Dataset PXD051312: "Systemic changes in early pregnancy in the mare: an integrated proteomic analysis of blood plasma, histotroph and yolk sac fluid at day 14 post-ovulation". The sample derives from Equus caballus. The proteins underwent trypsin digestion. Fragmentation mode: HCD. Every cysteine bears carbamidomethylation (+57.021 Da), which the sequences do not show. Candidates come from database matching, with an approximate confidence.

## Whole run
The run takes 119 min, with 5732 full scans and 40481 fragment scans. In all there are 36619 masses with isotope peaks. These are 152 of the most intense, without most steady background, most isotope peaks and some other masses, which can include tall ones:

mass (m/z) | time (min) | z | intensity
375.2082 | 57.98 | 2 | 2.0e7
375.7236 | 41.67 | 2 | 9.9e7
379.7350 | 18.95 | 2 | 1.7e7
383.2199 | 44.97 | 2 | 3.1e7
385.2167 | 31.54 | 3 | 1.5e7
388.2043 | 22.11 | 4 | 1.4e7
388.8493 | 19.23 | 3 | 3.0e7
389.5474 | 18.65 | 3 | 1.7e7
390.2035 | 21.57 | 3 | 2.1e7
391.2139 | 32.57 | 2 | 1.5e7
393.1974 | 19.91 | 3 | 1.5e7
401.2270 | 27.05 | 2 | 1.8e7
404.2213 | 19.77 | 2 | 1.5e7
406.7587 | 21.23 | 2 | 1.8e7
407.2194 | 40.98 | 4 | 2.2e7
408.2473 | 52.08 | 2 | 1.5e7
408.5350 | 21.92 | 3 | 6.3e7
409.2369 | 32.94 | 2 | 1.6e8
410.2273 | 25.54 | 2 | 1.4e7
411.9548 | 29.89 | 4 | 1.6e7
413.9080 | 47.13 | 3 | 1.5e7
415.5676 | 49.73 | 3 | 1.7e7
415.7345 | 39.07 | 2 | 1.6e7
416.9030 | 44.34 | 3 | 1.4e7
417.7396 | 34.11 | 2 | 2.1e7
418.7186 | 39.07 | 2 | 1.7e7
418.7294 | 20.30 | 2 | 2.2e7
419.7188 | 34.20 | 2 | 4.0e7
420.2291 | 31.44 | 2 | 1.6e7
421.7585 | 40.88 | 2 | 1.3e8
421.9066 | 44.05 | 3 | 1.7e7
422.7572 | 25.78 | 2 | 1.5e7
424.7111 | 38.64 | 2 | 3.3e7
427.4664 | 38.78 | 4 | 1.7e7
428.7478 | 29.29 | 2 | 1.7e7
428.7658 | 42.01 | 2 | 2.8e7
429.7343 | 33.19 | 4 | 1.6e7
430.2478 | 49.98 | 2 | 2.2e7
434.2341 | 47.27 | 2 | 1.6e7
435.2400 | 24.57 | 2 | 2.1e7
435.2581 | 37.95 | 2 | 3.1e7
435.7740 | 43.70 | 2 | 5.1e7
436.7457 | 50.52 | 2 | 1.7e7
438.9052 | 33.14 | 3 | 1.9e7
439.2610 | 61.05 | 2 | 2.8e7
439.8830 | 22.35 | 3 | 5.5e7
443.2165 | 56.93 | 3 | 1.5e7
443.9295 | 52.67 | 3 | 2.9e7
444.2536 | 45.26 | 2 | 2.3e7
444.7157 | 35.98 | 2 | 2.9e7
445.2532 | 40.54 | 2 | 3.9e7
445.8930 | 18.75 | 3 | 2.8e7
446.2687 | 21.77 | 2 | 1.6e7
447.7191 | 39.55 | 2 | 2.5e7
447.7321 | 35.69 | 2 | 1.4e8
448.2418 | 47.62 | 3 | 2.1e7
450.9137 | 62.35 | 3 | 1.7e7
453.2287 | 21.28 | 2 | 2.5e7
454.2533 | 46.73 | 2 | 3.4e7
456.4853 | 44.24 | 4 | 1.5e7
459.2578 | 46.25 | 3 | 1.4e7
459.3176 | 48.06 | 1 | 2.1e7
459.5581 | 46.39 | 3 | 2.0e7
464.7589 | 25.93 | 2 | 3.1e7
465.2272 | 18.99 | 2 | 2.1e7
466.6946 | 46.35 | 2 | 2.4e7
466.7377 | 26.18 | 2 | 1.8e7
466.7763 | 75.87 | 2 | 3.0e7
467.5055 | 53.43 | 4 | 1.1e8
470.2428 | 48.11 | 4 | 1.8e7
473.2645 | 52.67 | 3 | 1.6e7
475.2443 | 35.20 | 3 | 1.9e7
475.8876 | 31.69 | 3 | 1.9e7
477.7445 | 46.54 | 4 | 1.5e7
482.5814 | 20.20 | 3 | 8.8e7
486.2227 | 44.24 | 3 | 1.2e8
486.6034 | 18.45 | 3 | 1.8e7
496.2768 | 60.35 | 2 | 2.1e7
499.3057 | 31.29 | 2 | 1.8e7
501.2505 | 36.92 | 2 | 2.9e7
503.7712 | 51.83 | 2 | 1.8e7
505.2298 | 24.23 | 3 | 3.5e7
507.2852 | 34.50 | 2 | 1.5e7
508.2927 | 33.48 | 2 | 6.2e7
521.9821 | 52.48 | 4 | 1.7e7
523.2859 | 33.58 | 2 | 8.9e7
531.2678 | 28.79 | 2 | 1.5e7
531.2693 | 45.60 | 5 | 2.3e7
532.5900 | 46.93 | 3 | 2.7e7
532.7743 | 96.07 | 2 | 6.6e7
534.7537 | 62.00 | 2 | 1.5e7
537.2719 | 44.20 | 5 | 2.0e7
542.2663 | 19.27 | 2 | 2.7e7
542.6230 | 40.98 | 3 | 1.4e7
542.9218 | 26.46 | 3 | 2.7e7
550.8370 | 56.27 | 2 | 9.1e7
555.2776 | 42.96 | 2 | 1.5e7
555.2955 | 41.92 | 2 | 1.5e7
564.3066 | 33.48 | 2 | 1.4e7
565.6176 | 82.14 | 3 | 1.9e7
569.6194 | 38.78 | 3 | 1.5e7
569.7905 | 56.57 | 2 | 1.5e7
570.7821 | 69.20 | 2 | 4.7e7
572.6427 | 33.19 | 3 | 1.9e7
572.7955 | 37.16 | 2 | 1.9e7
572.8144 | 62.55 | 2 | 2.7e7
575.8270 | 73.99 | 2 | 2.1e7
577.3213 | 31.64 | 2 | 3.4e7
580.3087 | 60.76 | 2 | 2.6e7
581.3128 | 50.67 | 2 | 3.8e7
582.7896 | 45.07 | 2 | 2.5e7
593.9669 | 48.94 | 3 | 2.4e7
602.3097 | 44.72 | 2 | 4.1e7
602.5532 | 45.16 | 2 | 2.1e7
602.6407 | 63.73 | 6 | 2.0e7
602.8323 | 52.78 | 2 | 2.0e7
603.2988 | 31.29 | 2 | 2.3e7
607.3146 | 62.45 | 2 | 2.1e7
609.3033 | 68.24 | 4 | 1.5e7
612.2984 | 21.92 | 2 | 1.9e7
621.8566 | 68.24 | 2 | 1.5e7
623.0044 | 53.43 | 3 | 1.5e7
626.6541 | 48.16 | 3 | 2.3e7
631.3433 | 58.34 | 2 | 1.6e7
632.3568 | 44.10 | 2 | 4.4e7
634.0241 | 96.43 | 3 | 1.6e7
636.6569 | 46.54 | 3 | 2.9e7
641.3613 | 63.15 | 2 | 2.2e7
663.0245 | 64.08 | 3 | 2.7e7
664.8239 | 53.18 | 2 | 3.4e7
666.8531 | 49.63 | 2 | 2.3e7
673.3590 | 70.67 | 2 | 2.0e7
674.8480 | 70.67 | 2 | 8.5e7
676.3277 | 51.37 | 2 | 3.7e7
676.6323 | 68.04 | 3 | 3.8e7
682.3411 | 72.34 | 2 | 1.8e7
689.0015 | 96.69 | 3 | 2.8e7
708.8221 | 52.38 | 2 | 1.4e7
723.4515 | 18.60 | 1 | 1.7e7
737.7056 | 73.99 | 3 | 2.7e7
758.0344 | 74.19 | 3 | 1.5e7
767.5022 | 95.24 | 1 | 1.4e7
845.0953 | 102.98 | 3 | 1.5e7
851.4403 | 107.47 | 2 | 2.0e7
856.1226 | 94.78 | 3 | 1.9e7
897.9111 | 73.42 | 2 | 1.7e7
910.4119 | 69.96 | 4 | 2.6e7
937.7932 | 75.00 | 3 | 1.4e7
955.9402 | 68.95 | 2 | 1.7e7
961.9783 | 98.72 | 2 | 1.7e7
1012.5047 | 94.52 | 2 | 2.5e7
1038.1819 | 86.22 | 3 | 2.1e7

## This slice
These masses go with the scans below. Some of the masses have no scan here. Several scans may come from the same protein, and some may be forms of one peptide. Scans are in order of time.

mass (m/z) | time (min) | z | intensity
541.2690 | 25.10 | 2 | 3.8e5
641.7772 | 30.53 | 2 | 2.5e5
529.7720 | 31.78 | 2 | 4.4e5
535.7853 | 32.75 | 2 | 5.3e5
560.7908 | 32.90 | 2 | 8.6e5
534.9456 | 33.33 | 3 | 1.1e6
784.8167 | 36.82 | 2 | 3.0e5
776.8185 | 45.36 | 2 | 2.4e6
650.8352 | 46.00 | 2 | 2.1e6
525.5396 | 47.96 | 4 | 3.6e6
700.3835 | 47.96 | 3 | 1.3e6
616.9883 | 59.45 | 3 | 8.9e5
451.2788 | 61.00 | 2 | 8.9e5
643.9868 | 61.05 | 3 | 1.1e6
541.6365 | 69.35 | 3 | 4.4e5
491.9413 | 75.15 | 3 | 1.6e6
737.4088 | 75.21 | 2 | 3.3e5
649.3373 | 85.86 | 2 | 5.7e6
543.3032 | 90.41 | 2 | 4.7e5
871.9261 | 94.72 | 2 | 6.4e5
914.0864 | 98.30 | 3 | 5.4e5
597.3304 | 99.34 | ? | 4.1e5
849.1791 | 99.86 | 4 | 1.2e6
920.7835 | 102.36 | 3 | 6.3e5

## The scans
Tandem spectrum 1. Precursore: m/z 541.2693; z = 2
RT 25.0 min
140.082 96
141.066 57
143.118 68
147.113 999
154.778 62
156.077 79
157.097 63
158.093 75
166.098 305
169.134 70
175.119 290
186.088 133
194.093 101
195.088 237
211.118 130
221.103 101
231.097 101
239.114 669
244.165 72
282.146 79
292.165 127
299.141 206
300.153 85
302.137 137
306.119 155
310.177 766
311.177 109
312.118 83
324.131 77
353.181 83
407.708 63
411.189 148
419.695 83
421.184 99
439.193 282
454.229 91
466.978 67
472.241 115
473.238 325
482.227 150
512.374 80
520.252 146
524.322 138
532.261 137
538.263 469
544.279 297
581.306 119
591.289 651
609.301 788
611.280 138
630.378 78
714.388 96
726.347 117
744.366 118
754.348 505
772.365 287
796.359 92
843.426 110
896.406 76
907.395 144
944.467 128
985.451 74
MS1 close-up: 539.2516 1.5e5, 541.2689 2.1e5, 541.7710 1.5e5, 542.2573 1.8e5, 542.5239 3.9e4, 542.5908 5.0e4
Labelled peaks: y1 147.113 | b6 609.301 | y2 310.177 | b2 239.114 | b6-H2O 591.289 | b7-H2O 754.348 | b5 538.263 | y3 473.238 | y4 544.279 | b7 772.365 | b4 439.193 | b5-H2O 520.252 | p-H2O++ 532.261 | int TEA 302.137 | a2 211.118 | y8 944.467 | y2-H2O 292.165 | a6 581.306 | a7 744.366 | y7 843.426 | int TE 231.097 | b2-H2O 221.103 | b4-H2O 421.184 | y6 714.388 | int EAV 300.153 | int EAV-H2O 282.146
Top candidate: HTEAVAYYK
Certainty: 99%

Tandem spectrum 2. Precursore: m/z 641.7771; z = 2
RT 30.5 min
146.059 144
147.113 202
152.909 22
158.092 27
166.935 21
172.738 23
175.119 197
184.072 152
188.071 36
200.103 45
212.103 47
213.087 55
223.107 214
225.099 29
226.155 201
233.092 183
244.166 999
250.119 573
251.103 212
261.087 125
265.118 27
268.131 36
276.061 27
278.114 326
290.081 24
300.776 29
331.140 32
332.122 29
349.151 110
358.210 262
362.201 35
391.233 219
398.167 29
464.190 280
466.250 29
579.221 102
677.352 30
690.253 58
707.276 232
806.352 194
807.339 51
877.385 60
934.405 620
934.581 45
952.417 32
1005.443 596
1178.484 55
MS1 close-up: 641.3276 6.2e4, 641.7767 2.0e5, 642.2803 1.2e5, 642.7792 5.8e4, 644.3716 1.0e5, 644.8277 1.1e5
Labelled peaks: y8 934.405 | y9 1005.443 | a2 250.119 | b2 278.114 | y3 464.190 | y5 707.276 | y1 175.119 | y6 806.352 | b2-NH3 261.087 | b3 349.151 | y4 579.221 | y7 877.385 | y5-NH3 690.253 | int AGA 200.103 | b3-H2O 331.140 | b3-NH3 332.122 | y1-NH3 158.092 | int CE 290.081
Top candidate: NYAGAVQDCER
Certainty: 99%

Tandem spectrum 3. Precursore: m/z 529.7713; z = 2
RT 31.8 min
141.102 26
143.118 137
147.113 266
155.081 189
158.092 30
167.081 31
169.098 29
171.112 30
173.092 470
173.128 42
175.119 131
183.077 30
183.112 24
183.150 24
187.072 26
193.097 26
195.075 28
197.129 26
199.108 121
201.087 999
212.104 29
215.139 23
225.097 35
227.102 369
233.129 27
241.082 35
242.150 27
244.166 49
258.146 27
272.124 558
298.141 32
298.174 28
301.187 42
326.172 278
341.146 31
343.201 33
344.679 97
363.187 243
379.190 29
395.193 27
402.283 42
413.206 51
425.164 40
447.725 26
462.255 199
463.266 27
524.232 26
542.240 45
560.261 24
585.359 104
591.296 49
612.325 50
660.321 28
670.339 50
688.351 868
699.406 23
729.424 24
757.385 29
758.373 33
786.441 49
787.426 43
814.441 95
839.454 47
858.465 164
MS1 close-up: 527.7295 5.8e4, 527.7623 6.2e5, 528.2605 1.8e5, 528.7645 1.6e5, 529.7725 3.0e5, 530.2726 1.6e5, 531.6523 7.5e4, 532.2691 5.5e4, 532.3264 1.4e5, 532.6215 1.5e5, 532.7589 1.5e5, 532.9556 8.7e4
Labelled peaks: b2 201.087 | y6 688.351 | b3 272.124 | a2 173.092 | int PE 227.102 | int VPE 326.172 | y1 147.113 | y3 363.187 | y4 462.255 | int AV-CO 143.118 | int PE-CO 199.108 | y6++ 344.679 | int PEVS 413.206 | y6-H2O 670.339 | y5 591.296 | y7 787.426 | int AV 171.112 | b2-H2O 183.077 | y2-H2O 258.146 | int VP 197.129
Top candidate: AEAVPEVSEK
Certainty: 99%

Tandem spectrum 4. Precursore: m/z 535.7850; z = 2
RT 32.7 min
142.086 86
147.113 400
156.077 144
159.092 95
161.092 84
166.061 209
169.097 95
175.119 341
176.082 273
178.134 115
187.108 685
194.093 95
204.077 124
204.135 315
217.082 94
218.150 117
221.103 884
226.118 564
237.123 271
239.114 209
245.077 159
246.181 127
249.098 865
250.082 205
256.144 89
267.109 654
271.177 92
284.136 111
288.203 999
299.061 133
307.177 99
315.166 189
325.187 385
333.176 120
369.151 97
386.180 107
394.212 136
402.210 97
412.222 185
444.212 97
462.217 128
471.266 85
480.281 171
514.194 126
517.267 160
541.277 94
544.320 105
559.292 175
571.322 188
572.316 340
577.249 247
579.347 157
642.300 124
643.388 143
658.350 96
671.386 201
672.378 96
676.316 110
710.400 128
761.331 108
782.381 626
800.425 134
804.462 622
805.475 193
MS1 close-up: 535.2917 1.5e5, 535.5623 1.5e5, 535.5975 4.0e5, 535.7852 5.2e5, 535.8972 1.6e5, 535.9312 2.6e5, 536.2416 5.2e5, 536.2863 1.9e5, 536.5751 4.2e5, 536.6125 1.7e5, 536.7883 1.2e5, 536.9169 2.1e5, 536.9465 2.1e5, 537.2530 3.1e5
Labelled peaks: b2-H2O 249.098 | b2 267.109 | y7 804.462 | y1 147.113 | int PQV 325.187 | a2 239.114 | int QVS 315.166 | y4 480.281 | y5 579.347 | y2 246.181 | y8++ 471.266
Top candidate: EHPQVSFVK
Certainty: 99%

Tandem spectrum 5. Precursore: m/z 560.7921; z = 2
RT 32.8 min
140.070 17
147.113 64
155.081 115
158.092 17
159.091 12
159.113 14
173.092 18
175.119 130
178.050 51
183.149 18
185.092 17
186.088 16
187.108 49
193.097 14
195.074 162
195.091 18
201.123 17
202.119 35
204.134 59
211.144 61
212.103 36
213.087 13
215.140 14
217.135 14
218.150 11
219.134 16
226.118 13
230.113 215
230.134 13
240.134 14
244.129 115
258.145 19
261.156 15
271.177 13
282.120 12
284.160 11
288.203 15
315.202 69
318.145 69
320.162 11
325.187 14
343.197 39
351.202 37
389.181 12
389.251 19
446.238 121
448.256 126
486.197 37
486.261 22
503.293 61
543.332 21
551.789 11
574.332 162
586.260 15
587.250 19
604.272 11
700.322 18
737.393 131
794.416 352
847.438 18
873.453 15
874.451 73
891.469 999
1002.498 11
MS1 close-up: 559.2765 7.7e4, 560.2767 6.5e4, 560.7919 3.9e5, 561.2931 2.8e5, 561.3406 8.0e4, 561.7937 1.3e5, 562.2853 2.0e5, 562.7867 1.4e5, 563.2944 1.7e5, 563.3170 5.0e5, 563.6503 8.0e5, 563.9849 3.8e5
Labelled peaks: y8 891.469 | y7 794.416 | b2 230.113 | y5 574.332 | y6 737.393 | y1 175.119 | y8++ 446.238 | int PG 155.081 | int PGY 318.145 | y4 503.293 | b2-H2O 212.103 | a2 202.119 | y3 389.251 | y1-NH3 158.092 | int AN 186.088 | y8-H2O 873.453 | y2 288.203 | int TL 215.140 | b2-NH3 213.087 | y2-NH3 271.177 | int QP 226.118 | int PGYA 389.181 | p-H2O++ 551.789 | y9-NH3 1002.498 | int PGYANT 604.272
Top candidate: TQPGYANTLR
Certainty: 99%

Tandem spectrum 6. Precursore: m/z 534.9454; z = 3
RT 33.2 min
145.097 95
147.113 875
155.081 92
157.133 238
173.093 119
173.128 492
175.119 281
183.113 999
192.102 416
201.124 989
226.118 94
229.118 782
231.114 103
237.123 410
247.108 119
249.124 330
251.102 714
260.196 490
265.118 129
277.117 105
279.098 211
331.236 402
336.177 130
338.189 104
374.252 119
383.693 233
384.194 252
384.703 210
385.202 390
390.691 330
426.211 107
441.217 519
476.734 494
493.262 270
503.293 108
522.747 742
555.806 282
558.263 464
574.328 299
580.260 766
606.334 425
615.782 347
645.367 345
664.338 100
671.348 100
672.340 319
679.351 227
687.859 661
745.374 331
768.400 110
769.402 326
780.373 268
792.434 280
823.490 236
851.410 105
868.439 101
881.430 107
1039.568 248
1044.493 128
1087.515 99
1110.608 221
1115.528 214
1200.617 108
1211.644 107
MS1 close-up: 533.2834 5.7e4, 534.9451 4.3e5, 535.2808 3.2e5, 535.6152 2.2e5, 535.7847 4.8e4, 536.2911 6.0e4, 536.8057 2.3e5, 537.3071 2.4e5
Labelled peaks: no assignments
Top candidate: not identified

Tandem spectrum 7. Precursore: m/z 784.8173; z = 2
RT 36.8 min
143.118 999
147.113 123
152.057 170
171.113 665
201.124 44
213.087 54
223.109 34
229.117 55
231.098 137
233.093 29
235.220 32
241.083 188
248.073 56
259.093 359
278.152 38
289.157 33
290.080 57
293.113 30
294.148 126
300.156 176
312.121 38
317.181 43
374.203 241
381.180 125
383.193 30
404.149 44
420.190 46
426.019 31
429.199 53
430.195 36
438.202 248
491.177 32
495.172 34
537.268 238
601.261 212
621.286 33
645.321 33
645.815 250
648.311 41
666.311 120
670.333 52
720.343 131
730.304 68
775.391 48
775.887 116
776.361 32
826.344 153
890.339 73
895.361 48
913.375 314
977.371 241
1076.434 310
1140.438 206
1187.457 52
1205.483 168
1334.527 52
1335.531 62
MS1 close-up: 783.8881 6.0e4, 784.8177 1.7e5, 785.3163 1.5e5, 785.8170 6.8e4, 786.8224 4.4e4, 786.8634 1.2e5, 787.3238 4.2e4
Labelled peaks: a2 143.118 | b2 171.113 | int EE 259.093 | y8-CH4SO 913.375 | y9-CH4SO 1076.434 | y4 438.202 | y4-CH4SO 374.203 | y8 977.371 | y5-CH4SO 537.268 | y5 601.261 | y9 1140.438 | int EE-H2O 241.083 | b3 300.156 | y10-CH4SO 1205.483 | y7-CH4SO 826.344 | int EE-CO 231.098 | y2 294.148 | y3 381.180 | y1 147.113 | y6-CH4SO 666.311 | y7 890.339 | y6 730.304 | y11-CH4SO isotope 1335.531 | int CE 290.080 | int VE 229.117 | b4 429.199 | y11-CH4SO 1334.527 | y4-H2O 420.190 | int VE-CO 201.124 | y3-CH4SO 317.181 | int EY 293.113
Top candidate: AVEEYSCEYGSM(+15.99)K
Certainty: 99%

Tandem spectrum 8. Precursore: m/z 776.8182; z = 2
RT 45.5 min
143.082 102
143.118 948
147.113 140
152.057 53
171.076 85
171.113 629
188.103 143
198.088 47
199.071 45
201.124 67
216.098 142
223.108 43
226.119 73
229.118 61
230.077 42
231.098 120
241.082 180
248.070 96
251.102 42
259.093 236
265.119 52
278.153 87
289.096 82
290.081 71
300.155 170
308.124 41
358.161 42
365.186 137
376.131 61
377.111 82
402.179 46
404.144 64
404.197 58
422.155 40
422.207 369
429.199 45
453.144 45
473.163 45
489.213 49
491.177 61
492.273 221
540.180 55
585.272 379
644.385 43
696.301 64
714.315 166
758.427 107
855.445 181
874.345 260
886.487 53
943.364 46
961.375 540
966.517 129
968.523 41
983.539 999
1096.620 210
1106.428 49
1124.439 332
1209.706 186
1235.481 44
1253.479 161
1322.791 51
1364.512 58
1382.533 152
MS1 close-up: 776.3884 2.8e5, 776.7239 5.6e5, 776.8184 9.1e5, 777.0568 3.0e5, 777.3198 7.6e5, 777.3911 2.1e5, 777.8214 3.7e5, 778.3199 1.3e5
Compared with scan 7, this peptide measures about 16.00 Da lighter. Shared peaks include scan 7's b2, b3, b4 and y1. Shifted by that mass: that scan's y2 to 278.153, y3 to 365.186, y4 to 422.207, y5 to 585.272, y6 to 714.315.
Labelled peaks: a2 143.118 | b2 171.113 | y8 961.375 | y5 585.272 | y4 422.207 | y9 1124.439 | y7 874.345 | int EE 259.093 | int EE-H2O 241.082 | b3 300.155 | y6 714.315 | y10 1253.479 | y11 1382.533 | y1 147.113 | y3 365.186 | int EE-CO 231.098 | int SC 248.070 | y2 278.153 | int SCE 377.111 | int CE 290.081 | int VE-CO 201.124 | y6-H2O 696.301 | int EEY-H2O 404.144 | int VE 229.118 | y11-H2O 1364.512 | y4-H2O 404.197 | int EYSC 540.180 | y9-H2O 1106.428 | y8-H2O 943.364 | int CEY 453.144 | b4 429.199 | y10-H2O 1235.481 | int YS-CO 223.108 | int YS 251.102 | int VEE 358.161 | int YGS 308.124 | int EEY 422.155
Top candidate: AVEEYSCEYGSMK
Certainty: 99%

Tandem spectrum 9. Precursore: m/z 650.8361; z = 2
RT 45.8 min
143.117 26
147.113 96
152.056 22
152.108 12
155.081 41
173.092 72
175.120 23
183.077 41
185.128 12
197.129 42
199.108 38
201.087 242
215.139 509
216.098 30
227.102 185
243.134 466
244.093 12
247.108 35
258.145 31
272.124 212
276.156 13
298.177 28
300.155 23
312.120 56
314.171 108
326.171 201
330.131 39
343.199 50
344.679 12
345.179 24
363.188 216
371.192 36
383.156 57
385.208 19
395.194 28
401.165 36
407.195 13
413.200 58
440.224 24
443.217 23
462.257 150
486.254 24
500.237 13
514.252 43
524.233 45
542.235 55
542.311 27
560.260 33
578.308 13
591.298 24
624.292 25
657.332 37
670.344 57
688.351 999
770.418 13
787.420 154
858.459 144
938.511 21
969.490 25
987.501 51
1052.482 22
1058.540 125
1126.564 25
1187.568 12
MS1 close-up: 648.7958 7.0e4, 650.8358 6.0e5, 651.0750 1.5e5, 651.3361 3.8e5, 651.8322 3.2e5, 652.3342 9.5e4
Relative to scan 3, the neutral mass is about 242.13 Da heavier. Shared peaks include scan 3's y1, y3, y4, y5, y6, y6++ and y7. Shifted by that mass: scan 3's b2 to 443.217 (b4 here), b3 to 514.252 (b5 here).
Labelled peaks: y6 688.351 | a2 215.139 | b2 243.134 | int EA 201.087 | y3 363.188 | int AEA 272.124 | int VPE 326.171 | int PE 227.102 | y7 787.420 | y4 462.257 | y8 858.459 | y10 1058.540 | b3 314.171 | y1 147.113 | int EA-CO 173.092 | int PEVS 413.200 | y6-H2O 670.344 | int EAE-H2O 312.120 | y9 987.501 | b5 514.252 | int VP 197.129 | int EA-H2O 183.077 | int EAE 330.131 | int PE-CO 199.108 | int AEAV 371.192 | int EAEA 401.165 | y2-H2O 258.145 | y9-H2O 969.490 | y5 591.298 | a5 486.254 | y3-H2O 345.179 | b4 443.217 | int EAV 300.155 | y7-H2O++ 385.208 | y2 276.156 | y11 1187.568 | y6++ 344.679
Top candidate: LEAEAVPEVSEK
Certainty: 99%

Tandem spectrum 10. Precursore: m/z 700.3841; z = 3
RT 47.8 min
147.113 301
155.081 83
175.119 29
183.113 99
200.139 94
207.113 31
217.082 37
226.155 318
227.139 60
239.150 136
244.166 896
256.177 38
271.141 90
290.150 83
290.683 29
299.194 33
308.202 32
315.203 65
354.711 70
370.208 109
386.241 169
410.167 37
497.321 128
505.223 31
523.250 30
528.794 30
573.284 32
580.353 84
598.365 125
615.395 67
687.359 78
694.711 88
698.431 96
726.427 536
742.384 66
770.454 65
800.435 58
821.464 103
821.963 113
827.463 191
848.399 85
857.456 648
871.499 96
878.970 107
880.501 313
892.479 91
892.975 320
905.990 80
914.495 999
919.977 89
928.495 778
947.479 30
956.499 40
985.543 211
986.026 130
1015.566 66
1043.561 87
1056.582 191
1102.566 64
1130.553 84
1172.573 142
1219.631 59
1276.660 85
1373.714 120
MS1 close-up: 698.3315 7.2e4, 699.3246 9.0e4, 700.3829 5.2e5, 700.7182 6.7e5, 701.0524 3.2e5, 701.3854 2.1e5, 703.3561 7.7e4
Labelled peaks: y2 244.166 | b17++ 928.495 | b15++ 857.456 | b6 726.427 | b16++ 892.975 | y2-H2O 226.155 | b8 880.501 | y1 147.113 | y9 985.543 | y10 1056.582 | y4 386.241 | b2-NH3 239.150 | b4 497.321 | b5 598.365 | y13 1373.714 | y8 871.499 | a6 698.431 | b17-NH3++ 919.977 | p-NH3+++ 694.711 | b9 1043.561 | y12 1276.660 | b5-H2O 580.353 | int PG 155.081 | y13++ 687.359 | b6-H2O++ 354.711 | y14-H2O++ 742.384 | a9 1015.566 | y3 315.203 | y7 770.454 | y2-NH3 227.139 | b2 256.177 | y10++ 528.794 | b5-H2O++ 290.683
Top candidate: VRIQTQPGYANTLRDAAPK
Certainty: 99%

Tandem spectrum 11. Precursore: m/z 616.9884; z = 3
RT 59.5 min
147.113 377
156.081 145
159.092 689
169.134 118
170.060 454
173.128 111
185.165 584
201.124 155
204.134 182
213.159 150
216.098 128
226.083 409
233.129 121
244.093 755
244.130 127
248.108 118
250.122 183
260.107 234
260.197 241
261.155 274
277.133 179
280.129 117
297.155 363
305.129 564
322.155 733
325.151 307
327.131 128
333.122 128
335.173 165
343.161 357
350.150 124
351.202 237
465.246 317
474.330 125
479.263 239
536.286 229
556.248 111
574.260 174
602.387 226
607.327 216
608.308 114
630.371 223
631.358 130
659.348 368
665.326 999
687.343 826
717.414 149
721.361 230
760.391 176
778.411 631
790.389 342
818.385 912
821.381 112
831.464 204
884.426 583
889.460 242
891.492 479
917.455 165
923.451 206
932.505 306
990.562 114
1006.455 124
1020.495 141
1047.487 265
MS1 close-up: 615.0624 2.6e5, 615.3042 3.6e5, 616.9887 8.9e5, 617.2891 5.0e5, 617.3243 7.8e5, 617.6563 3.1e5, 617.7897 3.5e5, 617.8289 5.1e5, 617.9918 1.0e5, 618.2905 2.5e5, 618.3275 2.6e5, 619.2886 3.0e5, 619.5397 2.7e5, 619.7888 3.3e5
Labelled peaks: b8 818.385 | b7 687.343 | int DGA 244.093 | y1 147.113 | a7 659.348 | a8 790.389 | y9 932.505 | a9 889.460 | y2 260.197 | y6 602.387 | y8 831.464 | b6 574.260 | b9 917.455 | b7-H2O++ 335.173 | y7 717.414 | y4 474.330 | b6-H2O 556.248
Top candidate: SGRDASLMVTNDGATILK
Certainty: 99%

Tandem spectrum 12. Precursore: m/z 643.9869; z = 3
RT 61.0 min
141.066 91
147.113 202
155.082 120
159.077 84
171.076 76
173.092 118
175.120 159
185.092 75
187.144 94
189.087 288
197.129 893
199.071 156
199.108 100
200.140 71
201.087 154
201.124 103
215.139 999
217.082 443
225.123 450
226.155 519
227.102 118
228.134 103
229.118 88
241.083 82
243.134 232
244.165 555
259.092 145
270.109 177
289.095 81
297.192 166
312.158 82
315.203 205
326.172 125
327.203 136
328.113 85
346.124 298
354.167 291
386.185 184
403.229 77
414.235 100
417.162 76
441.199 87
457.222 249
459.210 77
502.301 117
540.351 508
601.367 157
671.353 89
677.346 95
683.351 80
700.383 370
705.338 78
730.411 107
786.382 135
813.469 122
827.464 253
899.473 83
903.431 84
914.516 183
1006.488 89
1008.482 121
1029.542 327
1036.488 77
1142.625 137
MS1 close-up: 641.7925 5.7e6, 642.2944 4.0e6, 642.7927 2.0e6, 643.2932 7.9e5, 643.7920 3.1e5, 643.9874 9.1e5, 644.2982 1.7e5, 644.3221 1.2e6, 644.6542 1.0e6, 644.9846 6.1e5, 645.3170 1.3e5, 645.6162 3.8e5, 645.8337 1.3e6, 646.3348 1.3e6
Labelled peaks: a2 215.139 | y2 244.165 | y2-H2O 226.155 | y5 540.351 | b2-H2O 225.123 | y6 700.383 | y9 1029.542 | int SEE 346.124 | b3-H2O 354.167 | int CPKA 457.222 | b2 243.134 | y3 315.203 | y1 147.113 | int CPK 386.185 | y8 914.516 | y3-H2O 297.192 | y10 1142.625 | y7 813.469 | int SEE-H2O 328.113 | y6-NH3 683.351 | int SEEL 459.210 | int EASE 417.162
Top candidate: ELEASEELDTICPKAPK
Certainty: 98%

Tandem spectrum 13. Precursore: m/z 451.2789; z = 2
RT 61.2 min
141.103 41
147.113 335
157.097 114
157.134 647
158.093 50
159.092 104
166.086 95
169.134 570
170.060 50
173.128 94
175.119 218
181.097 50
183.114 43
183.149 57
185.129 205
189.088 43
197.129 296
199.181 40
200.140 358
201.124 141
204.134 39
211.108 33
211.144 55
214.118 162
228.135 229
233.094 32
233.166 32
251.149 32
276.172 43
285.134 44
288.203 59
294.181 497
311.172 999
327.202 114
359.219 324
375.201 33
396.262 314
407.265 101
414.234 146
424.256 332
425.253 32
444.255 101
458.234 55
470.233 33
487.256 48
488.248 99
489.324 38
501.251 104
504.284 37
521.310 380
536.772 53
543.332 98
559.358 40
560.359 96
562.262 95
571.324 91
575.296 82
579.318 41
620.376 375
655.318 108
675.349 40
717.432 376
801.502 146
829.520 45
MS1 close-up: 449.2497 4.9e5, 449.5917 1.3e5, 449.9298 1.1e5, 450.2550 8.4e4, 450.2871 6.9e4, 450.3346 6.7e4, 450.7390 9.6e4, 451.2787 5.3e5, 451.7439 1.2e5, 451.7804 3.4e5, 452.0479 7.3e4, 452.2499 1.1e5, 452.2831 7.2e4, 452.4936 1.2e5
Labelled peaks: int PVN 311.172 | a2 157.134 | y2 294.181 | y4 521.310 | y6 717.432 | y5 620.376 | y1 147.113 | int PVNI 424.256 | y6++ 359.219 | b2 185.129 | int VNI 327.202 | y3 407.265 | int PVNIF 571.324 | y2-H2O 276.172 | y4-NH3 504.284 | int NIF 375.201
Top candidate: LAPVNIFK
Certainty: 99%

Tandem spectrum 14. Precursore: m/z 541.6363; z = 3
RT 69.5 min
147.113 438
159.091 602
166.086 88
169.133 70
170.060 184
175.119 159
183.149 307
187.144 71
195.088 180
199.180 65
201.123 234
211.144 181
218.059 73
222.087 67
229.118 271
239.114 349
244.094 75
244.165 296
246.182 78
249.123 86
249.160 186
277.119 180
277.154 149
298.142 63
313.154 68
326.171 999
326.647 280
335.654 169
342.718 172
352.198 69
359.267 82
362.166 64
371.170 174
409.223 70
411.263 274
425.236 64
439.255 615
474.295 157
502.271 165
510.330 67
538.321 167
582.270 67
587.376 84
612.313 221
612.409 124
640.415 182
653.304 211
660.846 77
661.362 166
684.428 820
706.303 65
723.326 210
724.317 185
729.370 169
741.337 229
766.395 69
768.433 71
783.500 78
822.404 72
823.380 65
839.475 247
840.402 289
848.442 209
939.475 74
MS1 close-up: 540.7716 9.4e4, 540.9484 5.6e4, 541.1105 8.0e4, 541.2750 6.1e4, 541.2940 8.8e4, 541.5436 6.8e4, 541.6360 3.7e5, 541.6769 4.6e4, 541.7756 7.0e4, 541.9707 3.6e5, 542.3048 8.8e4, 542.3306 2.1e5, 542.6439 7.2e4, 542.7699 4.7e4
Labelled peaks: int PLD 326.171 | y6 684.428 | int PLDL 439.255 | y1 147.113 | b8 840.402 | b6-H2O++ 326.647 | b7 741.337 | b7-H2O 723.326 | b7++ 371.170 | y6++ 342.718 | b6++ 335.654 | int PLDLV 538.321 | y4 474.295 | y5 587.376 | y3 359.267 | y2 246.182 | y7 783.500 | b9 939.475 | b2 218.059 | b8-H2O 822.404 | int GLTH 409.223 | int LTH 352.198 | b7-H2O++ 362.166
Top candidate: CGLTHTAVVPLDLVK
Certainty: 99%

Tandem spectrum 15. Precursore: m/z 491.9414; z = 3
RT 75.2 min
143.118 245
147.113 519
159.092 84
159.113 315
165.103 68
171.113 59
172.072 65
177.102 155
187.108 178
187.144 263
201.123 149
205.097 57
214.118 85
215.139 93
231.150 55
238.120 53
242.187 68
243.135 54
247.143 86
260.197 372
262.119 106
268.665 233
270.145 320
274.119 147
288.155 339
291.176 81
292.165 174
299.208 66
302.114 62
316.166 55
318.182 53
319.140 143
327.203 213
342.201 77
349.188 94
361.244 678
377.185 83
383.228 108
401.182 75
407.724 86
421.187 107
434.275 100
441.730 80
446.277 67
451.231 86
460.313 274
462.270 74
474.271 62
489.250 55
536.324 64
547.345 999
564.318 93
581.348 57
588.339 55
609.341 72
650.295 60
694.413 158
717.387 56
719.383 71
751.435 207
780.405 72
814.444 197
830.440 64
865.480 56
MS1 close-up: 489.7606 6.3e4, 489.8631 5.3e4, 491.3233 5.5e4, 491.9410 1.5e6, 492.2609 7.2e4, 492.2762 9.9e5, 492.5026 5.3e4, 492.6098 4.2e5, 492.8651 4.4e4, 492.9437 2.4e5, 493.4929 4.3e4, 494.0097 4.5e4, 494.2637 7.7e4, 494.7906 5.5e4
Labelled peaks: y5 547.345 | y3 361.244 | y1 147.113 | y2 260.197 | int SVT 288.155 | int SVT-H2O 270.145 | y4 460.313 | y7 751.435 | b2 292.165 | y6 694.413 | int FNG 319.140 | a4 434.275 | b3 349.188 | b4 462.270 | b5 609.341 | b7 780.405 | y2-H2O 242.187 | int KGIF 446.277 | int KGI 299.208 | a5 581.348 | y8 865.480 | int GIF 318.182
Top candidate: YKGIFNGFSVTLK
Certainty: 99%

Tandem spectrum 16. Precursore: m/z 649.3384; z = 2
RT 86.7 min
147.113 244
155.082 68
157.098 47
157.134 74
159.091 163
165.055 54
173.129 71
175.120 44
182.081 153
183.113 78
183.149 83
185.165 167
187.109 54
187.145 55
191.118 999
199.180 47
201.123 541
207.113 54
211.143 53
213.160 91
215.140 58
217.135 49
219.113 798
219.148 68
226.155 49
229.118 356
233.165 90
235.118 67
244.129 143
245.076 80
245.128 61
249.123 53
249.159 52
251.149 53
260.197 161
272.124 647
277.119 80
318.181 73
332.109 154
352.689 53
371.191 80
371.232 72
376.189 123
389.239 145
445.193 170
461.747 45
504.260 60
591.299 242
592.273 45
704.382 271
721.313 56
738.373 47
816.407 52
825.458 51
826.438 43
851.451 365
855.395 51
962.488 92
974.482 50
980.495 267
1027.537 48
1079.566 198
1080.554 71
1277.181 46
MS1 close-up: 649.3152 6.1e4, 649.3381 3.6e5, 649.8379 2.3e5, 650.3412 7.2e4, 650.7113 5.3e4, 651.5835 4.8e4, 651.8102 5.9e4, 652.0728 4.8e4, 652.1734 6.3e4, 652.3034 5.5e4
Labelled peaks: a2 191.118 | b2 219.113 | int LS 201.123 | y7 851.451 | int VE 229.118 | y6 704.382 | y8 980.495 | y1 147.113 | y5 591.299 | y9 1079.566 | int LSDE 445.193 | y2 260.197 | int SDE 332.109 | y3 389.239 | int FVE 376.189 | y8-H2O 962.488 | int DE 245.076 | int EF 277.119 | int LS-H2O 183.113 | b3 318.181 | y3-H2O 371.232 | int LS-CO 173.129 | int EF-CO 249.123
Top candidate: AFVEFLSDEIK
Certainty: 99%

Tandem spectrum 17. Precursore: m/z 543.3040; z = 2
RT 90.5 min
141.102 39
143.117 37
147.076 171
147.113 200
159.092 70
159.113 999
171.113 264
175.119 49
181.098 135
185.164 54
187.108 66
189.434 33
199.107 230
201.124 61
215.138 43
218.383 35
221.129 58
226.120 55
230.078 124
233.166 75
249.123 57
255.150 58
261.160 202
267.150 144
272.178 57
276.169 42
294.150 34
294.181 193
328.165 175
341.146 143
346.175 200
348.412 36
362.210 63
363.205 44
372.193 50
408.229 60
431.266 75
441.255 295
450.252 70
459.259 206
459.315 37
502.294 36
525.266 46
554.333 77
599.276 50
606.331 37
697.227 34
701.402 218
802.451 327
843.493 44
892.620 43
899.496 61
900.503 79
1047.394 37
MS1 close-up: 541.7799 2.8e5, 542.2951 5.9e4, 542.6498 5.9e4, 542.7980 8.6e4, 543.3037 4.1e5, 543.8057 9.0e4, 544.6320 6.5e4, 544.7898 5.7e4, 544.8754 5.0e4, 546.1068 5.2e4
Labelled peaks: a2 159.113 | y6 802.451 | y3 441.255 | int PT-CO 171.113 | int PT 199.107 | y5 701.402 | int PTFL 459.259 | int FL 261.160 | y1 147.113 | int PTF 346.175 | y2 294.181 | int PTF-H2O 328.165 | int PT-H2O 181.098 | y4 554.333 | int FL-CO 233.166 | y7++ 450.252 | b2 187.108 | int TFL 362.210 | y7 899.496 | int FLF 408.229 | int TF-CO 221.129 | int TF 249.123 | y2-H2O 276.169 | int PTFLF 606.331
Top candidate: SVPTFLFFK
Certainty: 99%

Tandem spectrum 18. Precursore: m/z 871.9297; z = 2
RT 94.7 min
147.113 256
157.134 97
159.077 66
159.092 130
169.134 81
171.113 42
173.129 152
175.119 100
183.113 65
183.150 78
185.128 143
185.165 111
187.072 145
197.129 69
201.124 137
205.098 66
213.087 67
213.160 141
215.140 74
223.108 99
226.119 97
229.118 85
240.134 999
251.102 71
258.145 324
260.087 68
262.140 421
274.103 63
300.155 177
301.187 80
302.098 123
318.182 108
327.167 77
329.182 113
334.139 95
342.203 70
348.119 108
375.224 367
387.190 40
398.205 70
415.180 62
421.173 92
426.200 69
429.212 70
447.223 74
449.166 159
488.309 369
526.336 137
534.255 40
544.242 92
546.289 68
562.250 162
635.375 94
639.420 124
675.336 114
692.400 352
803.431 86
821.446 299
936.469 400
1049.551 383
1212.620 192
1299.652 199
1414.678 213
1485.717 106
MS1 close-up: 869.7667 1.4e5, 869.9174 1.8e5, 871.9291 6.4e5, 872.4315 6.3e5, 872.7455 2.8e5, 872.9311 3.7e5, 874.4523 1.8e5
Labelled peaks: b3-H2O 240.134 | y2 262.140 | y8 936.469 | y9 1049.551 | y4 488.309 | y3 375.224 | y6 692.400 | b3 258.145 | y7 821.446 | y1 147.113 | y12 1414.678 | y11 1299.652 | y10 1212.620 | int LAD 300.155 | int DEGF 449.166 | int SL-CO 173.129 | int AD 187.072 | int LA 185.128 | int SL 201.124 | int DEG 302.098 | b4 329.182 | int GFL 318.182 | y13 1485.717 | int SY-CO 223.108 | int LA-CO 157.134 | int EGF 334.139 | y5 635.375 | y7-H2O 803.431 | int LD 229.118 | a4 301.187 | int EGFL 447.223 | int SY 251.102 | int LLD 342.203 | b5-H2O 426.200 | int GF 205.098 | int AD-CO 159.077 | int SL-H2O 183.113 | int ADS 274.103 | int LDEG 415.180 | int SLAD 387.190
Top candidate: GSLADSYLDEGFLLDK
Certainty: 99%

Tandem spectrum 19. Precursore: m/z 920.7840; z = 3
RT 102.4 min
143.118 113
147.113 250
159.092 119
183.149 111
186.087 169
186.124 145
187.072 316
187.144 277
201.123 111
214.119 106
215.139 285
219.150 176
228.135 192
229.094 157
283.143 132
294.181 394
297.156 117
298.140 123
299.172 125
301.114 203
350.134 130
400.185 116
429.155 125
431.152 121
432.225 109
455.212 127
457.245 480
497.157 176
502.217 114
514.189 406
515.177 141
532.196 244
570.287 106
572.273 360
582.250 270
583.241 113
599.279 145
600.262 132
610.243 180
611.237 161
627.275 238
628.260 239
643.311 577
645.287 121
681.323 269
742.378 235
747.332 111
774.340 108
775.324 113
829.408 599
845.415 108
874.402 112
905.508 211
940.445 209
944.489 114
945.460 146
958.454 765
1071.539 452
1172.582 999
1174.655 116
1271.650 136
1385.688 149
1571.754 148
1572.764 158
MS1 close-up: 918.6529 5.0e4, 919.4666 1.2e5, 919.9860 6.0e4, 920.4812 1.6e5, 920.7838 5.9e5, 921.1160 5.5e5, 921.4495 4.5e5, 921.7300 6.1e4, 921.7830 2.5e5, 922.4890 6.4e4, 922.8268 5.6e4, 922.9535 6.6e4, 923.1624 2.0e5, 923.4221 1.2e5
Labelled peaks: y10 1172.582 | y8 958.454 | y7 829.408 | y5 643.311 | y3 457.245 | y9 1071.539 | b5-H2O 514.189 | y2 294.181 | y4 572.273 | int GE 187.072 | int TI 215.139 | int TI-CO 187.144 | y1 147.113 | b5 532.196 | b6-NH3 628.260 | b6-H2O 627.275 | y6 742.378 | y8-H2O 940.445 | int GEN 301.114 | int VQ 228.135 | int QG 186.087 | y14 isotope 1572.764 | int NN 229.094 | y12 1385.688 | y14 1571.754 | int NV-CO 186.124 | b5-NH3 515.177 | y11 1271.650 | int ADY 350.134 | int QGL 299.172 | b4 431.152 | b6 645.287 | int GENV 400.185 | b7-NH3 775.324 | b8-NH3 874.402 | int VT 201.123 | int FVQG 432.225 | b7-H2O 774.340 | int NV 214.119
Top candidate: SDNNTIFVQGLGENVTIESVADYFK
Certainty: 99%

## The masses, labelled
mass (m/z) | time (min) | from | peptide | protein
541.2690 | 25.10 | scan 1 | HTEAVAYYK | SGTA
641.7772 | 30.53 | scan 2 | NYAGAVQDCER | SGTA
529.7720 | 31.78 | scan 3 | AEAVPEVSEK | GLRX3
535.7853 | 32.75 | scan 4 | EHPQVSFVK | GLRX3
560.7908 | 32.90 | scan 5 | TQPGYANTLR | SLC25A3
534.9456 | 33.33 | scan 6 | unknown | -
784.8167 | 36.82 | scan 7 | AVEEYSCEYGSM(+15.99)K | SLC25A3
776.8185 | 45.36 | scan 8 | AVEEYSCEYGSMK | SLC25A3
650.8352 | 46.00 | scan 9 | LEAEAVPEVSEK | GLRX3
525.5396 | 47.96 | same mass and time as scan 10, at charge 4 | VRIQTQPGYANTLRDAAPK | SLC25A3
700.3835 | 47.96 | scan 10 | VRIQTQPGYANTLRDAAPK | SLC25A3
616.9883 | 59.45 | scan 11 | SGRDASLMVTNDGATILK | CCT2
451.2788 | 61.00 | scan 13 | LAPVNIFK | CCT2
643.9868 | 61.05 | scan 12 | ELEASEELDTICPKAPK | GLRX3
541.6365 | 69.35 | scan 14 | CGLTHTAVVPLDLVK | SLC25A3
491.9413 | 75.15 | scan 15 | YKGIFNGFSVTLK | SLC25A3
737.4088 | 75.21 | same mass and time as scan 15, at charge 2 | YKGIFNGFSVTLK | SLC25A3
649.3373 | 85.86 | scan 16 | AFVEFLSDEIK | C1QBP
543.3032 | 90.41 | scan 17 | SVPTFLFFK | GLRX3
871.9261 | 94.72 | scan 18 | GSLADSYLDEGFLLDK | CCT2
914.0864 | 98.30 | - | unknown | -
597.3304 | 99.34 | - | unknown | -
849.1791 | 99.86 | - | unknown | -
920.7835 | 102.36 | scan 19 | SDNNTIFVQGLGENVTIESVADYFK | RNA-binding protein FUS (A0A9L0SJ29)

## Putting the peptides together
- Scans 1 and 2: 2 peptides of Small glutamine-rich tetratricopeptide repeat-containing protein alpha (SGTA, A0A9L0RBH6). These scans cover residues 140-150 and 175-183 of its 352 residues.
- Scans 3, 4, 9, 12 and 17: 5 peptides of Glutaredoxin 3 (GLRX3, A0A9L0TUL0). These scans cover residues 58-78, 83-91 and 217-233 of its 342 residues.
- Scans 5, 7, 8, 10, 14 and 15: 5 peptides of Solute carrier family 25 member 3 (SLC25A3, F7D0U2). These scans cover residues 95-107, 120-134, 144-156 and 232-250 of its 406 residues.
- Scans 11, 13 and 18: 3 peptides of T-complex protein 1 subunit beta (CCT2, A0A3Q2GXR2). These scans cover residues 6-13, 55-72 and 207-222 of its 538 residues.